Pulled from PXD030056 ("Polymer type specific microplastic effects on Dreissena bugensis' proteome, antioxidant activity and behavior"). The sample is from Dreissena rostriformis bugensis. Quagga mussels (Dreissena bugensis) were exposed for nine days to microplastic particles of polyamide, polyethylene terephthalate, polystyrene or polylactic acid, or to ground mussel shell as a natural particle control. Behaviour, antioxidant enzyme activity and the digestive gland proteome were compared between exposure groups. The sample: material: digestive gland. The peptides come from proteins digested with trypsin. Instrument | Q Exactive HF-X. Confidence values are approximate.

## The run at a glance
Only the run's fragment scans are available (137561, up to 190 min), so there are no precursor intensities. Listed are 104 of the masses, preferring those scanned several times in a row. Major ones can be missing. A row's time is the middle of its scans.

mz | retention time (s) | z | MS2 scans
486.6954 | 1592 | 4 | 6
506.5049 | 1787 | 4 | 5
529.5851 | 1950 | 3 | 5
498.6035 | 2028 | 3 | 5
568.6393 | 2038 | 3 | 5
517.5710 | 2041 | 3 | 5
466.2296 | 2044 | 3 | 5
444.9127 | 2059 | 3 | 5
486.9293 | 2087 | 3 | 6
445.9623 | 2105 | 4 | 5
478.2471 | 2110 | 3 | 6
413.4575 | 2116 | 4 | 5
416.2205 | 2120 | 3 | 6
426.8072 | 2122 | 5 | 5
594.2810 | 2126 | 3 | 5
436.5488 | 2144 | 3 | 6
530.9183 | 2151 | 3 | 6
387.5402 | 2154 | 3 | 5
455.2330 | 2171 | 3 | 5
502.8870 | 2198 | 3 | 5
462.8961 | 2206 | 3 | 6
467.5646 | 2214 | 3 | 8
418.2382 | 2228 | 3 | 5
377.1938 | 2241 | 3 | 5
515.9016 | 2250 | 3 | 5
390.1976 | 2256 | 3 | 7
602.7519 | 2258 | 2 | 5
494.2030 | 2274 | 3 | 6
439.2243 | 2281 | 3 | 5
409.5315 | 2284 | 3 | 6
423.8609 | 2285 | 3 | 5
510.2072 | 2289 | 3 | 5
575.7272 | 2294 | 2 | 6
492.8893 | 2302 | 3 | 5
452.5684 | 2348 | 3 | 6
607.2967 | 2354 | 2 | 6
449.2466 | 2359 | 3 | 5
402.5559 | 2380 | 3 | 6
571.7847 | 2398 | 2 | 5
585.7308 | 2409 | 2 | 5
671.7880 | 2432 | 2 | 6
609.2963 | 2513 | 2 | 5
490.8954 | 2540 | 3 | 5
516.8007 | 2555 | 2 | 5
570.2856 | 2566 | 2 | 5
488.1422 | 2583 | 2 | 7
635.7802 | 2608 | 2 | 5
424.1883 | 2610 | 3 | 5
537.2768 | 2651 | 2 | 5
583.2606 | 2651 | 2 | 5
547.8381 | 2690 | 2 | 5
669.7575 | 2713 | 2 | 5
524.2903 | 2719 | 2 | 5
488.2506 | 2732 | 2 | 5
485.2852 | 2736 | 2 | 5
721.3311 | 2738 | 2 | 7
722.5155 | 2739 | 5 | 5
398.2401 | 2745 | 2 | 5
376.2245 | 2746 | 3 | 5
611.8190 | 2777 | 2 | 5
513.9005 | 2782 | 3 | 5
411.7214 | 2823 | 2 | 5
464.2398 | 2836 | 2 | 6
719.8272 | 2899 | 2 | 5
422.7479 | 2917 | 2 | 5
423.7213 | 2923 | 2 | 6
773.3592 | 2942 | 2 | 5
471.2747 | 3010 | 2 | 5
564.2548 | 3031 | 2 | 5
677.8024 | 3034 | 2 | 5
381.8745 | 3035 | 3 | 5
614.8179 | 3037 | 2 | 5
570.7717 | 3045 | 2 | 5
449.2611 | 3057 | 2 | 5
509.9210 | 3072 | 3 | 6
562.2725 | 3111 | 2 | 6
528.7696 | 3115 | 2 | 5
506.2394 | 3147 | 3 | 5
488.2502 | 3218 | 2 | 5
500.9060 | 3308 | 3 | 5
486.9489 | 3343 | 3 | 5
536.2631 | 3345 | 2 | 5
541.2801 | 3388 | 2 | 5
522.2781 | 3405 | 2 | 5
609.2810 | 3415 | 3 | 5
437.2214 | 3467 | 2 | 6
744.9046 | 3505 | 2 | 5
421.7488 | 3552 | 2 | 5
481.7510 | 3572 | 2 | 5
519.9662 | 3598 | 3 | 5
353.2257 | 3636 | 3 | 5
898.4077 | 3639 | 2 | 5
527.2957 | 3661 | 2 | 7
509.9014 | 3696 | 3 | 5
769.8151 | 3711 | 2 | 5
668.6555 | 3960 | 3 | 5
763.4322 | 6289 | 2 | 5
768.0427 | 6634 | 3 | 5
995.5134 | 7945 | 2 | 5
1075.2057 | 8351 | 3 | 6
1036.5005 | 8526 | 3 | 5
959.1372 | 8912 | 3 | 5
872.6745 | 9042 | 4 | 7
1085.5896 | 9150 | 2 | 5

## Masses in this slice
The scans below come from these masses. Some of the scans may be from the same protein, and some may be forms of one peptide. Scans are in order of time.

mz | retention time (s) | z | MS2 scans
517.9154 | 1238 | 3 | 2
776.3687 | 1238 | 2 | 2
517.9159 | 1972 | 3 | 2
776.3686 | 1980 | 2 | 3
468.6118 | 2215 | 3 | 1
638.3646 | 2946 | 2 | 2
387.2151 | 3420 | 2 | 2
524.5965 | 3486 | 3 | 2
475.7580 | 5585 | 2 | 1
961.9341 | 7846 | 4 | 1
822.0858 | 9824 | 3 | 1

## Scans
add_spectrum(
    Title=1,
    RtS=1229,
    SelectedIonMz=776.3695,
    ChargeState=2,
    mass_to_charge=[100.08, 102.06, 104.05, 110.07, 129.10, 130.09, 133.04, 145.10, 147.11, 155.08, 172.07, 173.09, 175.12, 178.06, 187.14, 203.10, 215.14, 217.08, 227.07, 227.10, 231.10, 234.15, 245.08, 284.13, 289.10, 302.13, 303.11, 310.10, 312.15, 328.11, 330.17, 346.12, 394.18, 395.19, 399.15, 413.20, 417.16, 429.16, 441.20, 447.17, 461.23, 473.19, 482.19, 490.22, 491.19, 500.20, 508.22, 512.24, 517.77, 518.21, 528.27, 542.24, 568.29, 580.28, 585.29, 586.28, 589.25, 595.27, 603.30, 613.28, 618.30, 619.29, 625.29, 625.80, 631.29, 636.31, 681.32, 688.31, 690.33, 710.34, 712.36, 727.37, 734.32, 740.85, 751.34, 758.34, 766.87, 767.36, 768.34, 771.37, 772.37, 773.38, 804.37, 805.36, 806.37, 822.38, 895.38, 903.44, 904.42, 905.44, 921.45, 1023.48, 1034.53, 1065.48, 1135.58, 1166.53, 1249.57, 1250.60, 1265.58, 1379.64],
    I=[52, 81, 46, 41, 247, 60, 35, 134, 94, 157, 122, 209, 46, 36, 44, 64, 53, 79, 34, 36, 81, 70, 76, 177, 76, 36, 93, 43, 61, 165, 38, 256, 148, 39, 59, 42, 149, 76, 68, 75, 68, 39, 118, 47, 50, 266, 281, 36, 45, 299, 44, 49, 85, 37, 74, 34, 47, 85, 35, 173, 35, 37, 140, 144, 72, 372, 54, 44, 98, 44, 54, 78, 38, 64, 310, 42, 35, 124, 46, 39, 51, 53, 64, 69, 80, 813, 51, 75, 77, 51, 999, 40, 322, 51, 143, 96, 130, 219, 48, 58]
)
Proposed peptide: unidentified

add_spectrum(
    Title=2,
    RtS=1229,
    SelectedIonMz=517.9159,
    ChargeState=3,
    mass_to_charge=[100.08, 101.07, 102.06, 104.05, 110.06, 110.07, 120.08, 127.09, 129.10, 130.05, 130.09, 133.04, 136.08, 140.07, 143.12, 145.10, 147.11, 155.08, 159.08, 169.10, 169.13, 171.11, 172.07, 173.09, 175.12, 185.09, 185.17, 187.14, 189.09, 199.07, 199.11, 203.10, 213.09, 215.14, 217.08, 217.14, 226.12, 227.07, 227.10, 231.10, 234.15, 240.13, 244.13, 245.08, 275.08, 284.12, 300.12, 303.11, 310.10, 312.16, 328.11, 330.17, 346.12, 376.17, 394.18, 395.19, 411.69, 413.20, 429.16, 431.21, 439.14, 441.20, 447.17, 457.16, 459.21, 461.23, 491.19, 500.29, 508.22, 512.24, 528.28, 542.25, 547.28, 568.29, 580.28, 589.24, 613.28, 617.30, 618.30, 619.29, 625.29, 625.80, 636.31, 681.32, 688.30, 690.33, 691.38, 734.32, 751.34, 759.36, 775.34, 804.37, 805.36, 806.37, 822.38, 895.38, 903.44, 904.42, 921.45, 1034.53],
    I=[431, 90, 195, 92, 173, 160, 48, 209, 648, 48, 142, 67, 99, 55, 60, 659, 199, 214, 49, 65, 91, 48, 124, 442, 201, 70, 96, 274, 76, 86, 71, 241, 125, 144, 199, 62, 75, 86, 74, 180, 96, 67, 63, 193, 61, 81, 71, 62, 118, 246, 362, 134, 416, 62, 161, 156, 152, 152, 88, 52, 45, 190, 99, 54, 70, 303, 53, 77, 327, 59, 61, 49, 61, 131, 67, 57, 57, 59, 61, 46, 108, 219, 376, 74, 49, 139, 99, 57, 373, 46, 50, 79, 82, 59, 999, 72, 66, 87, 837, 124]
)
Proposed peptide: no reliable match

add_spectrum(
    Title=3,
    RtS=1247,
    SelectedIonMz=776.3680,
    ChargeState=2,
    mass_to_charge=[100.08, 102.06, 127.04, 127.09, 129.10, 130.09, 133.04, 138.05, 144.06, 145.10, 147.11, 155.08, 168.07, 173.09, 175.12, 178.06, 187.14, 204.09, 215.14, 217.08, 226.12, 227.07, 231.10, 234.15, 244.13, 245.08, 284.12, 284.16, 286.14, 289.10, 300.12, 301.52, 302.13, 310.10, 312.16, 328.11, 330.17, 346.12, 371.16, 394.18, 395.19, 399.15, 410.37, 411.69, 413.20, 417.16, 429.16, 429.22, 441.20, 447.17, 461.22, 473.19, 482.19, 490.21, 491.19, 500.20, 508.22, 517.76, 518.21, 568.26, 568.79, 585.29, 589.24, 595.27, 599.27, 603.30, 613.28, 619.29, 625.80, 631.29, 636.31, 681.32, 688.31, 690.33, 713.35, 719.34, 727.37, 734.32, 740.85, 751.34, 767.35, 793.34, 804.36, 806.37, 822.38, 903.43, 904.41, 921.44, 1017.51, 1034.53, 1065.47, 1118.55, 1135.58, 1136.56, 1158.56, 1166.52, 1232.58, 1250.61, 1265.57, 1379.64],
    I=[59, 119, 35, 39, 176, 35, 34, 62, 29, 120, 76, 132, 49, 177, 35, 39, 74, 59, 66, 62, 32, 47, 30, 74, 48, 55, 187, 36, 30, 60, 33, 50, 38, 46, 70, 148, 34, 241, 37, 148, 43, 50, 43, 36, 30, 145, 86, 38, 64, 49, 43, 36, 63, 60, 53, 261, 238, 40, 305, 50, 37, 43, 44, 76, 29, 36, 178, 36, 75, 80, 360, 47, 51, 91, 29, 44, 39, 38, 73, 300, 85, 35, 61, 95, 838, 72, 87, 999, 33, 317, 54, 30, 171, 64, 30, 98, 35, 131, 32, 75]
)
Proposed peptide: unknown

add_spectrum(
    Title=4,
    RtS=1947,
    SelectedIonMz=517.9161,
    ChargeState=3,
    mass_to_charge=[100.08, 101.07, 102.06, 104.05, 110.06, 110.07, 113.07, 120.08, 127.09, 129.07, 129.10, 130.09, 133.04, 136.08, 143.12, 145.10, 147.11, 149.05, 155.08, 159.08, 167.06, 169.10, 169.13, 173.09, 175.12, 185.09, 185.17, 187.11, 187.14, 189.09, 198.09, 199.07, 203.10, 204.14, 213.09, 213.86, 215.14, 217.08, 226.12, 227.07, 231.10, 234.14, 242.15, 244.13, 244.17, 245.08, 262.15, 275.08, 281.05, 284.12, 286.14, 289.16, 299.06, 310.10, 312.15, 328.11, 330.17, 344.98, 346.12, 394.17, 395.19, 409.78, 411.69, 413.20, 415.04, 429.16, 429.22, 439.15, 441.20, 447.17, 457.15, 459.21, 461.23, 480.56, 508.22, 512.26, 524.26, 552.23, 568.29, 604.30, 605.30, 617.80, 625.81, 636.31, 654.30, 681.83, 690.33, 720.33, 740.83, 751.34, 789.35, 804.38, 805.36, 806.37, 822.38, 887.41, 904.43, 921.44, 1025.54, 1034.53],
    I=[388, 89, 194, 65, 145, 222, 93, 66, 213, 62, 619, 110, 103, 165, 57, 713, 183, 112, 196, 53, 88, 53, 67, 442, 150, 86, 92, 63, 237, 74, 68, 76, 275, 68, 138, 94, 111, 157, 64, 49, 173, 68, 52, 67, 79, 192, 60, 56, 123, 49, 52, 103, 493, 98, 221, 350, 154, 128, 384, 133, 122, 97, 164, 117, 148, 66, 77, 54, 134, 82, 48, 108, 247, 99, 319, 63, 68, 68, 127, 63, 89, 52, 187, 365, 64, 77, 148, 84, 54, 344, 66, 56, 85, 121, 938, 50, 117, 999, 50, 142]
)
Proposed peptide: none found

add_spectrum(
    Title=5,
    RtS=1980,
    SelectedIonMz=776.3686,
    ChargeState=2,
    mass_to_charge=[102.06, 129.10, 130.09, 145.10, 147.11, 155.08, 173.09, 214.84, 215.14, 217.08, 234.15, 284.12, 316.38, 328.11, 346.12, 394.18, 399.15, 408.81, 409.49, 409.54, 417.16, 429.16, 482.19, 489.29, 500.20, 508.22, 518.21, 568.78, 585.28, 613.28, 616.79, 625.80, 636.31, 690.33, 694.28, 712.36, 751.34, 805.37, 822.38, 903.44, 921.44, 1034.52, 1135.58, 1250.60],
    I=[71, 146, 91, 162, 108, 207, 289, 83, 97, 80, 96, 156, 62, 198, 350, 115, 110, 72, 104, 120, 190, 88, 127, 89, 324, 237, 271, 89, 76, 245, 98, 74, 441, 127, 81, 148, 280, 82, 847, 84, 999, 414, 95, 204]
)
Proposed peptide: ATEDTVVADKNC[+71.0371]SK (confidence 35%); else something else (confidence 65%)
Source protein: proteasome endopeptidase complex (DPMN_149697, A0A9D4J2N7, Dreissena polymorpha), if the peptide is right
Interpreted peaks:
- 1034.52: y9
- 346.12: int(TED)
- 500.20: b5-18
- 173.09: b2
- 518.21: b5
- 155.08: b2-18
- 1250.60: y11
- 328.11: int(TED-18)
- 417.16: b4
- 145.10: a2
- 284.12: b3-18
- 129.10: y1-18
- 690.33: y12^2
- 399.15: b4-18
- 147.11: y1
- 616.79: y11-18^2
- 234.15: y2
- 1135.58: y10
- 130.09: y1-17
- 625.80: y11^2
- 102.06: imm(E)

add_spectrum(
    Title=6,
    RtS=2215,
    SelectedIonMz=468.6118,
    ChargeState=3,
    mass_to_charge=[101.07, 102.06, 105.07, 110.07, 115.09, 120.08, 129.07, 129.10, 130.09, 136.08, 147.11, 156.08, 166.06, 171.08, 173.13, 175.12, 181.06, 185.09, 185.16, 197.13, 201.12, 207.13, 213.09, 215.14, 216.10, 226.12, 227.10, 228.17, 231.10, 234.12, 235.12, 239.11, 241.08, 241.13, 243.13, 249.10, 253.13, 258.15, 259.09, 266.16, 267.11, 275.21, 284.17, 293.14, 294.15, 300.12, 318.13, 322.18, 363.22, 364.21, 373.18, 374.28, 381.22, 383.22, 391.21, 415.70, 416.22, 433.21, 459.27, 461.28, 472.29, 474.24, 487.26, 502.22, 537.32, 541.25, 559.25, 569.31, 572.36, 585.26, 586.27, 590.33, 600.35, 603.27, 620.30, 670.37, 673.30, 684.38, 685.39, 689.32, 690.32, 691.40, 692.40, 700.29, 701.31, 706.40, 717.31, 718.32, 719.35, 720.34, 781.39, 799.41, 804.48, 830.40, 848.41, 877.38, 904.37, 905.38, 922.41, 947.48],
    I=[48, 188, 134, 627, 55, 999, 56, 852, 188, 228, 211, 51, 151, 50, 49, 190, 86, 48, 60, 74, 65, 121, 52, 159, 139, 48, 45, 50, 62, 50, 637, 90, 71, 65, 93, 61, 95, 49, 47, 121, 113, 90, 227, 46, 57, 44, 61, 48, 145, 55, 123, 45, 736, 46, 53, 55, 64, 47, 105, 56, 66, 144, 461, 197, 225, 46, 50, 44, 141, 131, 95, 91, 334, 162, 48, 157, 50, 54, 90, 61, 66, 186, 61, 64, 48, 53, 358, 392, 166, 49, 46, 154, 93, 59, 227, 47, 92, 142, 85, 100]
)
Proposed peptide: RGTTAILSTEVKK (confidence 90%)
Source protein: proteasome endopeptidase complex (DPMN_149697, A0A9D4J2N7, Dreissena polymorpha)
Interpreted peaks:
- 129.10: y1-18
- 487.26: b5
- 600.35: b6
- 147.11: y1
- 102.06: imm(E)
- 130.09: y1-17
- 691.40: y6
- 459.27: a5
- 804.48: y7
- 275.21: y2
- 374.28: y3

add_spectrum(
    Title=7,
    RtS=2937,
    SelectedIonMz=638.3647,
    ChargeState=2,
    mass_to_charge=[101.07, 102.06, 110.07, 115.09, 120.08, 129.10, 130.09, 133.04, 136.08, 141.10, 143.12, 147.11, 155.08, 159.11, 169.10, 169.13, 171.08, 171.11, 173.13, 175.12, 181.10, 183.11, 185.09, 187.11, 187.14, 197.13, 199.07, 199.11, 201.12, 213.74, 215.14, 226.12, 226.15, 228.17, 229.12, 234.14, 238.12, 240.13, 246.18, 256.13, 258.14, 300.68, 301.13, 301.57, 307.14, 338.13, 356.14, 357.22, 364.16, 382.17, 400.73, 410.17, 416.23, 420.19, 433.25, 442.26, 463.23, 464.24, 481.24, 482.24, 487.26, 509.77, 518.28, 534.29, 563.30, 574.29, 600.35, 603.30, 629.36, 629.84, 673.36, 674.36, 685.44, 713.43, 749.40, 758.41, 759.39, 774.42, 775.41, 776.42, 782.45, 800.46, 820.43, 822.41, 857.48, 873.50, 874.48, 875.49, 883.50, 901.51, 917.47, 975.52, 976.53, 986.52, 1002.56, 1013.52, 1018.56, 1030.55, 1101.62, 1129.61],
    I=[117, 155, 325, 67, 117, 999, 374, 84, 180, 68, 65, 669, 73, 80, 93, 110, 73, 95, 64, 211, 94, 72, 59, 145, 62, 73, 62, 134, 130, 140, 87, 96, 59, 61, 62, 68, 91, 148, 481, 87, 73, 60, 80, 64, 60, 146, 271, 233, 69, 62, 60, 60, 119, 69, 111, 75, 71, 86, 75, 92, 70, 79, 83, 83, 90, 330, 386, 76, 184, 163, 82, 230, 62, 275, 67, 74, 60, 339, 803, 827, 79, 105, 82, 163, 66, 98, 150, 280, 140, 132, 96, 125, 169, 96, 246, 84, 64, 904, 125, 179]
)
Against scan 6, the neutral mass is about 128.10 Da lighter. The peaks in common include scan 6's b5, b6 and y1. Moved by the same mass: scan 6's y3 to 246.18 (y2 here), y6 to 563.30 (y5 here).
Proposed peptide: RGTTAILSTEVK (confidence 99%)
Source protein: proteasome endopeptidase complex (DPMN_149697, A0A9D4J2N7, Dreissena polymorpha)
Interpreted peaks:
- 129.10: y1-18
- 1030.55: b10
- 147.11: y1
- 246.18: y2
- 600.35: b6
- 130.09: y1-17
- 713.43: b7
- 1002.56: a10
- 357.22: b7^2
- 629.36: prec-18^2
- 1129.61: b11
- 102.06: imm(E)
- 883.50: b9-18
- 901.51: b9
- 1101.62: y11-18
- 416.23: b4
- 800.46: b8
- 563.30: y5
- 1013.52: b10-17
- 782.45: b8-18
- 442.26: b9-18^2
- 487.26: b5
- 685.44: a7
- 228.17: y2-18
- 400.73: b8^2
- 300.68: b6^2

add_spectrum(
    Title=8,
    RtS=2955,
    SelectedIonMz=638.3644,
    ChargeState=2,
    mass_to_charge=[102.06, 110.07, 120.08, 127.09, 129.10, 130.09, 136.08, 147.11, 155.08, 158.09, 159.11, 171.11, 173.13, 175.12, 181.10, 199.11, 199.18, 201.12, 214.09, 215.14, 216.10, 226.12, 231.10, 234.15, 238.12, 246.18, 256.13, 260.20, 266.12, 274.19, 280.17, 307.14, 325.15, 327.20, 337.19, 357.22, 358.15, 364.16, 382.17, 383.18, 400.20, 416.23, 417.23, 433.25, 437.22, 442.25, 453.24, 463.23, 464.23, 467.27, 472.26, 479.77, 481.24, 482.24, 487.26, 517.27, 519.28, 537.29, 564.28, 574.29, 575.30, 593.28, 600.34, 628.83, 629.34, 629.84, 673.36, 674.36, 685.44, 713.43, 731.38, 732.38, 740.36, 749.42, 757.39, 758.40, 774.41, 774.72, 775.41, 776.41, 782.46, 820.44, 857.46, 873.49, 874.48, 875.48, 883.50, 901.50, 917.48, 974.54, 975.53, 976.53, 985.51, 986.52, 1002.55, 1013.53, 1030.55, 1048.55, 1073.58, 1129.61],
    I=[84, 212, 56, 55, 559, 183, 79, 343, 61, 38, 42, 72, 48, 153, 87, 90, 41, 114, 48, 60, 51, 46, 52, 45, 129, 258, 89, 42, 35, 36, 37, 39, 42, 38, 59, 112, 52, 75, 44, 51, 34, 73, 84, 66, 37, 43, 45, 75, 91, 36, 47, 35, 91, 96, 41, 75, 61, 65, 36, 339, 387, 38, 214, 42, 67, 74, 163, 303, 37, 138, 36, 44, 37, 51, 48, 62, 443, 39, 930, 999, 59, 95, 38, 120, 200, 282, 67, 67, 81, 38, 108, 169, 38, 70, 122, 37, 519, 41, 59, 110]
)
Same precursor as scan 7 and at about the same time. Recurring here: scan 7's b6, b7, b7^2, b9, b10, b11, y1 and y2.
Proposed peptide: RGTTAILSTEVK (confidence 99%)
Source protein: proteasome endopeptidase complex (DPMN_149697, A0A9D4J2N7, Dreissena polymorpha)
Interpreted peaks:
- 129.10: y1-18
- 1030.55: b10
- 147.11: y1
- 246.18: y2
- 600.34: b6
- 130.09: y1-17
- 713.43: b7
- 357.22: b7^2
- 1129.61: b11
- 102.06: imm(E)
- 416.23: b4
- 901.50: b9
- 883.50: b9-18
- 782.46: b8-18
- 442.25: b9-18^2
- 487.26: b5
- 1013.53: b10-17
- 685.44: a7

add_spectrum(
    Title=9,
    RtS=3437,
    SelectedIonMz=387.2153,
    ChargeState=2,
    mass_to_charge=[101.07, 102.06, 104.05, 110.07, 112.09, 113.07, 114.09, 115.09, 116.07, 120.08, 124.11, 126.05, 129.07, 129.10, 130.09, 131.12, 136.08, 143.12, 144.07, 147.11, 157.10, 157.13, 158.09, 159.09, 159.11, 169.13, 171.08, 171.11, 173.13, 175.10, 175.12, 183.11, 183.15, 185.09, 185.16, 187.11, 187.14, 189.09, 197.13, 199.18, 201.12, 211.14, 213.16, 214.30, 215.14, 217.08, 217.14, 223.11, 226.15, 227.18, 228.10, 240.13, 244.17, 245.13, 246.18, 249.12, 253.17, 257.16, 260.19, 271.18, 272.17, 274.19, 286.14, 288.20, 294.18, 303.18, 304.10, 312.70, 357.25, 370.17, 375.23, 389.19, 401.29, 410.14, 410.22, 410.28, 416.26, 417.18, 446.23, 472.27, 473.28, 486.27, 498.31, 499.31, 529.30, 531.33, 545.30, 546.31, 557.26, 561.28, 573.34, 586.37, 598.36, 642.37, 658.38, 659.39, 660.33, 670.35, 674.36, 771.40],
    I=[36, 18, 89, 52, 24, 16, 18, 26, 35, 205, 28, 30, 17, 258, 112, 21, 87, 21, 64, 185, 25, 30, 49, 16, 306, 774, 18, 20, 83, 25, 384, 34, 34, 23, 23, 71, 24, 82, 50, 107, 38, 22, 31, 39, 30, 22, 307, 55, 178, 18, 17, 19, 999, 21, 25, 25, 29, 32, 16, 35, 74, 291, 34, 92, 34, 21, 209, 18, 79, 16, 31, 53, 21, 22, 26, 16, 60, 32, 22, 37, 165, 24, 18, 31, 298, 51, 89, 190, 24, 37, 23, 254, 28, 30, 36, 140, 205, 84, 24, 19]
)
Proposed peptide: LGDMPLK (confidence 75%); else something else (confidence 25%)
Source protein: chitin synthase (DPMN_078147, A0A9D3YQ13, Dreissena polymorpha), if the peptide is right
Interpreted peaks:
- 129.10: y1-18
- 660.33: y6
- 147.11: y1
- 130.09: y1-17
- 104.05: imm(M)
- 357.25: y3
- 389.19: a4
- 286.14: b3
- 417.18: b4
- 143.12: a2
- 171.11: b2
- 260.19: y2

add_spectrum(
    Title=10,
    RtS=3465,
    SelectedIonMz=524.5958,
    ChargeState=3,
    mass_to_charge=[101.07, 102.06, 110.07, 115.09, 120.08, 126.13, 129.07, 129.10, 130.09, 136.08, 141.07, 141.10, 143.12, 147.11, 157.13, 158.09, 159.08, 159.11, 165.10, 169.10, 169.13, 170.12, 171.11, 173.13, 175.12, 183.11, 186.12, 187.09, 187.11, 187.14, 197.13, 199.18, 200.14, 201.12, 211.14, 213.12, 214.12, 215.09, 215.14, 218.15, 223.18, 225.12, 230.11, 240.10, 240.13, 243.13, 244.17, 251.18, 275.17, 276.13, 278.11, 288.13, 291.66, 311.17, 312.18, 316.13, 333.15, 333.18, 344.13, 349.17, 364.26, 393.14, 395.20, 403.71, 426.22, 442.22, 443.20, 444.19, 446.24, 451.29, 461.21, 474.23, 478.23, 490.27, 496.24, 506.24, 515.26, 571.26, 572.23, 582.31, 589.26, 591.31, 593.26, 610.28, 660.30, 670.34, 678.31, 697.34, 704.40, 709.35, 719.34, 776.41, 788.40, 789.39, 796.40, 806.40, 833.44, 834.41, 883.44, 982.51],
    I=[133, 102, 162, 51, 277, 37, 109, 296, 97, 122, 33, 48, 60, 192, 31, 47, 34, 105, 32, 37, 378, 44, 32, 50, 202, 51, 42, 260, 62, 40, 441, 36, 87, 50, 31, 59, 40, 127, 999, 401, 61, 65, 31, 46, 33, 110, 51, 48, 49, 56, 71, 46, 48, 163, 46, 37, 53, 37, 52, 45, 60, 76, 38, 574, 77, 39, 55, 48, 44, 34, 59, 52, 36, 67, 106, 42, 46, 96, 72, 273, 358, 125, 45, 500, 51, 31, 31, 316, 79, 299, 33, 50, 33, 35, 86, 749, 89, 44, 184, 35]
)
Proposed peptide: QGFEQVSVDGVNHR (confidence 90%)
Source protein: Uncharacterized protein (DPMN_026800, A0A9D4LT98, Dreissena polymorpha)
Interpreted peaks:
- 697.34: y6
- 120.08: imm(F)
- 582.31: y5
- 175.12: y1
- 883.44: y8
- 110.07: imm(H)
- 101.07: a1
- 102.06: imm(E)
- 796.40: y7
- 426.22: y3
- 333.15: b3
- 444.19: b4-18
- 291.66: y5^2
- 158.09: a2
- 312.18: y2
- 349.17: y6^2
- 442.22: y8^2
- 316.13: b3-17
- 982.51: y9

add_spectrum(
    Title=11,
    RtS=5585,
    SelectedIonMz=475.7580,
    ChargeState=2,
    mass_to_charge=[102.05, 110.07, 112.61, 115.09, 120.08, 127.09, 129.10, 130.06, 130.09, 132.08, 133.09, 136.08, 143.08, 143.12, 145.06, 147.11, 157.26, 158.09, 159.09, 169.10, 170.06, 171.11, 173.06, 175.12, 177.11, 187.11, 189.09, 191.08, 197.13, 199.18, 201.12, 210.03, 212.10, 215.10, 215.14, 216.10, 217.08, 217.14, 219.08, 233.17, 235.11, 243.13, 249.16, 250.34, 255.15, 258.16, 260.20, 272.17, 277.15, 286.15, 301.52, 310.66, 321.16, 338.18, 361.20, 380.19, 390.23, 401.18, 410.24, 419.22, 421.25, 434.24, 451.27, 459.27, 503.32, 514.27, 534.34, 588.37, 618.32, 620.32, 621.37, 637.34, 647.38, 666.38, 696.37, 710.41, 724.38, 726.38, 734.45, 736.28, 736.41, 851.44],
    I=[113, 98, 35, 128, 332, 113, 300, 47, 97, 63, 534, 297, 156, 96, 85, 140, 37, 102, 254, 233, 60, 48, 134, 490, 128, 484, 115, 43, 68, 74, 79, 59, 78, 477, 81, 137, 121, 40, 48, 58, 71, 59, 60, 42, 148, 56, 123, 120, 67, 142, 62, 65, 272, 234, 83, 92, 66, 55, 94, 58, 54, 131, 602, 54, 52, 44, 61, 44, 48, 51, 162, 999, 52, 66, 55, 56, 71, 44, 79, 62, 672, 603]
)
Proposed peptide: VDVWIYR (confidence 99%)
Source protein: Uncharacterized protein (DPMN_026800, A0A9D4LT98, Dreissena polymorpha)
Interpreted peaks:
- 637.34: y4
- 736.41: y5
- 851.44: y6
- 451.27: y3
- 175.12: y1
- 187.11: a2
- 215.10: b2
- 136.08: imm(Y)
- 321.16: y2-17
- 159.09: imm(W)
- 338.18: y2
- 286.15: int(VW)
- 434.24: y3-17
- 158.09: y1-17
- 277.15: int(IY)
- 310.66: y4-17^2
- 249.16: int(IY-28)
- 258.16: int(VW-28)
- 401.18: int(DVW)
- 620.32: y4-17
- 514.27: int(DVWI)

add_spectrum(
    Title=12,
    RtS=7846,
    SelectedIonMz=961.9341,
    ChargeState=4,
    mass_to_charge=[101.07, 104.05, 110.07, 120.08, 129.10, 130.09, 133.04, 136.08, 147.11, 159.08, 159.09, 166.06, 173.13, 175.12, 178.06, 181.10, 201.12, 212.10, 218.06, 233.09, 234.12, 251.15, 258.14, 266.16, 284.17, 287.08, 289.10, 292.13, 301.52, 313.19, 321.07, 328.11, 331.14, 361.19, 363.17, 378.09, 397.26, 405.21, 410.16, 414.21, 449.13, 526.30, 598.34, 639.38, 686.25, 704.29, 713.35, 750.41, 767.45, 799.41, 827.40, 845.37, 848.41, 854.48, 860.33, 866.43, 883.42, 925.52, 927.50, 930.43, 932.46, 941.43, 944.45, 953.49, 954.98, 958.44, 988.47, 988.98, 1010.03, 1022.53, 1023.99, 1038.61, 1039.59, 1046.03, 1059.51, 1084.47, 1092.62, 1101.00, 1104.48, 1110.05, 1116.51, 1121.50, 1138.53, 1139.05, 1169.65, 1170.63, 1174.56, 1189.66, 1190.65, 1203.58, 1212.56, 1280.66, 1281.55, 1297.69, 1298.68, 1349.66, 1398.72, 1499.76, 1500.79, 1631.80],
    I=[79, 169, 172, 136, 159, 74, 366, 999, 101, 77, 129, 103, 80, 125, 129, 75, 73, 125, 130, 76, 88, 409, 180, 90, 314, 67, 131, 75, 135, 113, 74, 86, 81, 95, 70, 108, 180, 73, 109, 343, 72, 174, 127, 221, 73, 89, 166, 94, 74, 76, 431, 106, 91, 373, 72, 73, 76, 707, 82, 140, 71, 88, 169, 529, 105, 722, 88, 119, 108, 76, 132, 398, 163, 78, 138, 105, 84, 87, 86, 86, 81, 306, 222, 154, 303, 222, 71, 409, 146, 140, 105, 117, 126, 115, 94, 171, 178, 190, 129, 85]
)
Proposed peptide: IHYLADNMYC[+57.0215]C[+57.0215]GAGTAADTEMTTQMIASQLELHK (confidence 99%)
Source protein: proteasome endopeptidase complex (DPMN_149697, A0A9D4J2N7, Dreissena polymorpha)
Interpreted peaks:
- 136.08: imm(Y)
- 958.44: b8
- 925.52: y8
- 827.40: b7
- 251.15: b2
- 1038.61: y9
- 854.48: y7
- 133.04: imm(C(cam))
- 414.21: b3
- 284.17: y2
- 1121.50: b9
- 1169.65: y10
- 1138.53: y21^2
- 639.38: y5
- 1499.76: y13
- 397.26: y3
- 1398.72: y12
- 526.30: y4
- 110.07: imm(H)
- 104.05: imm(M)
- 713.35: b6
- 129.10: y1-18
- 1059.51: y19^2
- 1023.99: y18^2
- 289.10: int(C[+57.0215]GA)
- 218.06: int(C[+57.0215]G)
- 598.34: b5
- 1281.55: b10
- 988.98: y17^2 iso1
- 1280.66: y11-17
- 1297.69: y11
- 378.09: int(C[+57.0215]C[+57.0215]G)
- 147.11: y1
- 750.41: y13^2
- 266.16: y2-18
- 988.47: y17^2
- 941.43: b8-17
- 1110.05: y20^2
- 1104.48: b9-17
- 101.07: imm(Q)
- 159.08: int(GT)
- 799.41: a7
- 233.09: int(MT)
- 767.45: y6
- 130.09: y1-17
- 321.07: int(C[+57.0215]C[+57.0215])
- 449.13: int(C[+57.0215]C[+57.0215]GA)

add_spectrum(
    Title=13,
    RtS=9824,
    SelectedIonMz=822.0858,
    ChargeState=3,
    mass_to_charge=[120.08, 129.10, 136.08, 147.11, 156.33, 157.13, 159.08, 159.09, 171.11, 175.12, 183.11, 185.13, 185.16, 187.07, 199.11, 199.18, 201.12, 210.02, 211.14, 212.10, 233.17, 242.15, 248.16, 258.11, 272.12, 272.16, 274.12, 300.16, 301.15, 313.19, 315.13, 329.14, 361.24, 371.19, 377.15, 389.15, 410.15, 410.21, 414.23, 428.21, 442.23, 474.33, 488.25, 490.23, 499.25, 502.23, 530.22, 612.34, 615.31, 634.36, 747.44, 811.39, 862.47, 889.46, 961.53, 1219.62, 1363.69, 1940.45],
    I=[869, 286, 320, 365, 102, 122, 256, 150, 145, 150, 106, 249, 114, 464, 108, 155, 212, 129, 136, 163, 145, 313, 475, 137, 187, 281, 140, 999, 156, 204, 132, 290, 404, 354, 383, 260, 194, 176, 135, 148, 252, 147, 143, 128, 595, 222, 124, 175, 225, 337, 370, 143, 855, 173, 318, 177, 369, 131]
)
Proposed peptide: DAIAAGIFNDLGSGSNVDLC[+71.0371]VITK (confidence 75%); else something else (confidence 25%)
Source protein: proteasome endopeptidase complex (DPMN_149697, A0A9D4J2N7, Dreissena polymorpha), if the peptide is right
Interpreted peaks:
- 300.16: b3
- 120.08: imm(F)
- 862.47: y7
- 499.25: b6
- 248.16: y2
- 187.07: b2
- 361.24: y3
- 377.15: int(FND)
- 747.44: y6
- 1363.69: y13
- 147.11: y1
- 371.19: b4
- 634.36: y5
- 961.53: y8
- 242.15: int(AGI)
- 329.14: int(NVD)
- 129.10: y1-18
- 272.16: a3
- 159.08: a2
- 442.23: b5
- 185.13: int(AI)
- 502.23: int(VDLC[+71.0371])
- 313.19: int(IAAG)
- 1219.62: y11
- 612.34: b7
- 301.15: int(SNV)
- 171.11: int(GI)
- 274.12: int(C[+71.0371]V)
- 490.23: int(IFND)
- 157.13: int(AI-28)

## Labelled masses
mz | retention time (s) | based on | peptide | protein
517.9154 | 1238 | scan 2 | unknown | -
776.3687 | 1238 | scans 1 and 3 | unknown | -
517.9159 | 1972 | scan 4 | unknown | -
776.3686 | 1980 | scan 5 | ATEDTVVADKNC[+71.0371]SK (only a guess) | proteasome endopeptidase complex (A0A9D4J2N7), if the peptide is right
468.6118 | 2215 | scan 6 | RGTTAILSTEVKK | proteasome endopeptidase complex (A0A9D4J2N7)
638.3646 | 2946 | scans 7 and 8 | RGTTAILSTEVK | proteasome endopeptidase complex (A0A9D4J2N7)
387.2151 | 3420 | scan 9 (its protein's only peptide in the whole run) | LGDMPLK (uncertain) | chitin synthase (A0A9D3YQ13), if the peptide is right (rests on one peptide)
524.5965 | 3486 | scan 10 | QGFEQVSVDGVNHR | Uncharacterized protein (A0A9D4LT98)
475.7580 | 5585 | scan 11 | VDVWIYR | Uncharacterized protein (A0A9D4LT98)
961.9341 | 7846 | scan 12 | IHYLADNMYC[+57.0215]C[+57.0215]GAGTAADTEMTTQMIASQLELHK | proteasome endopeptidase complex (A0A9D4J2N7)
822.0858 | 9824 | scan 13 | DAIAAGIFNDLGSGSNVDLC[+71.0371]VITK (uncertain) | proteasome endopeptidase complex (A0A9D4J2N7), if the peptide is right

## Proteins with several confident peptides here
- Scans 6, 7, 8 and 12: 3 peptides of proteasome endopeptidase complex (DPMN_149697, A0A9D4J2N7, Dreissena polymorpha). These scans cover residues 25-58 and 197-209 of its 231 residues. Scans 5 and 13 may belong here too.
- Scans 10 and 11: 2 peptides of Uncharacterized protein (DPMN_026800, A0A9D4LT98, Dreissena polymorpha). These scans cover residues 53-66 and 133-139 of its 213 residues.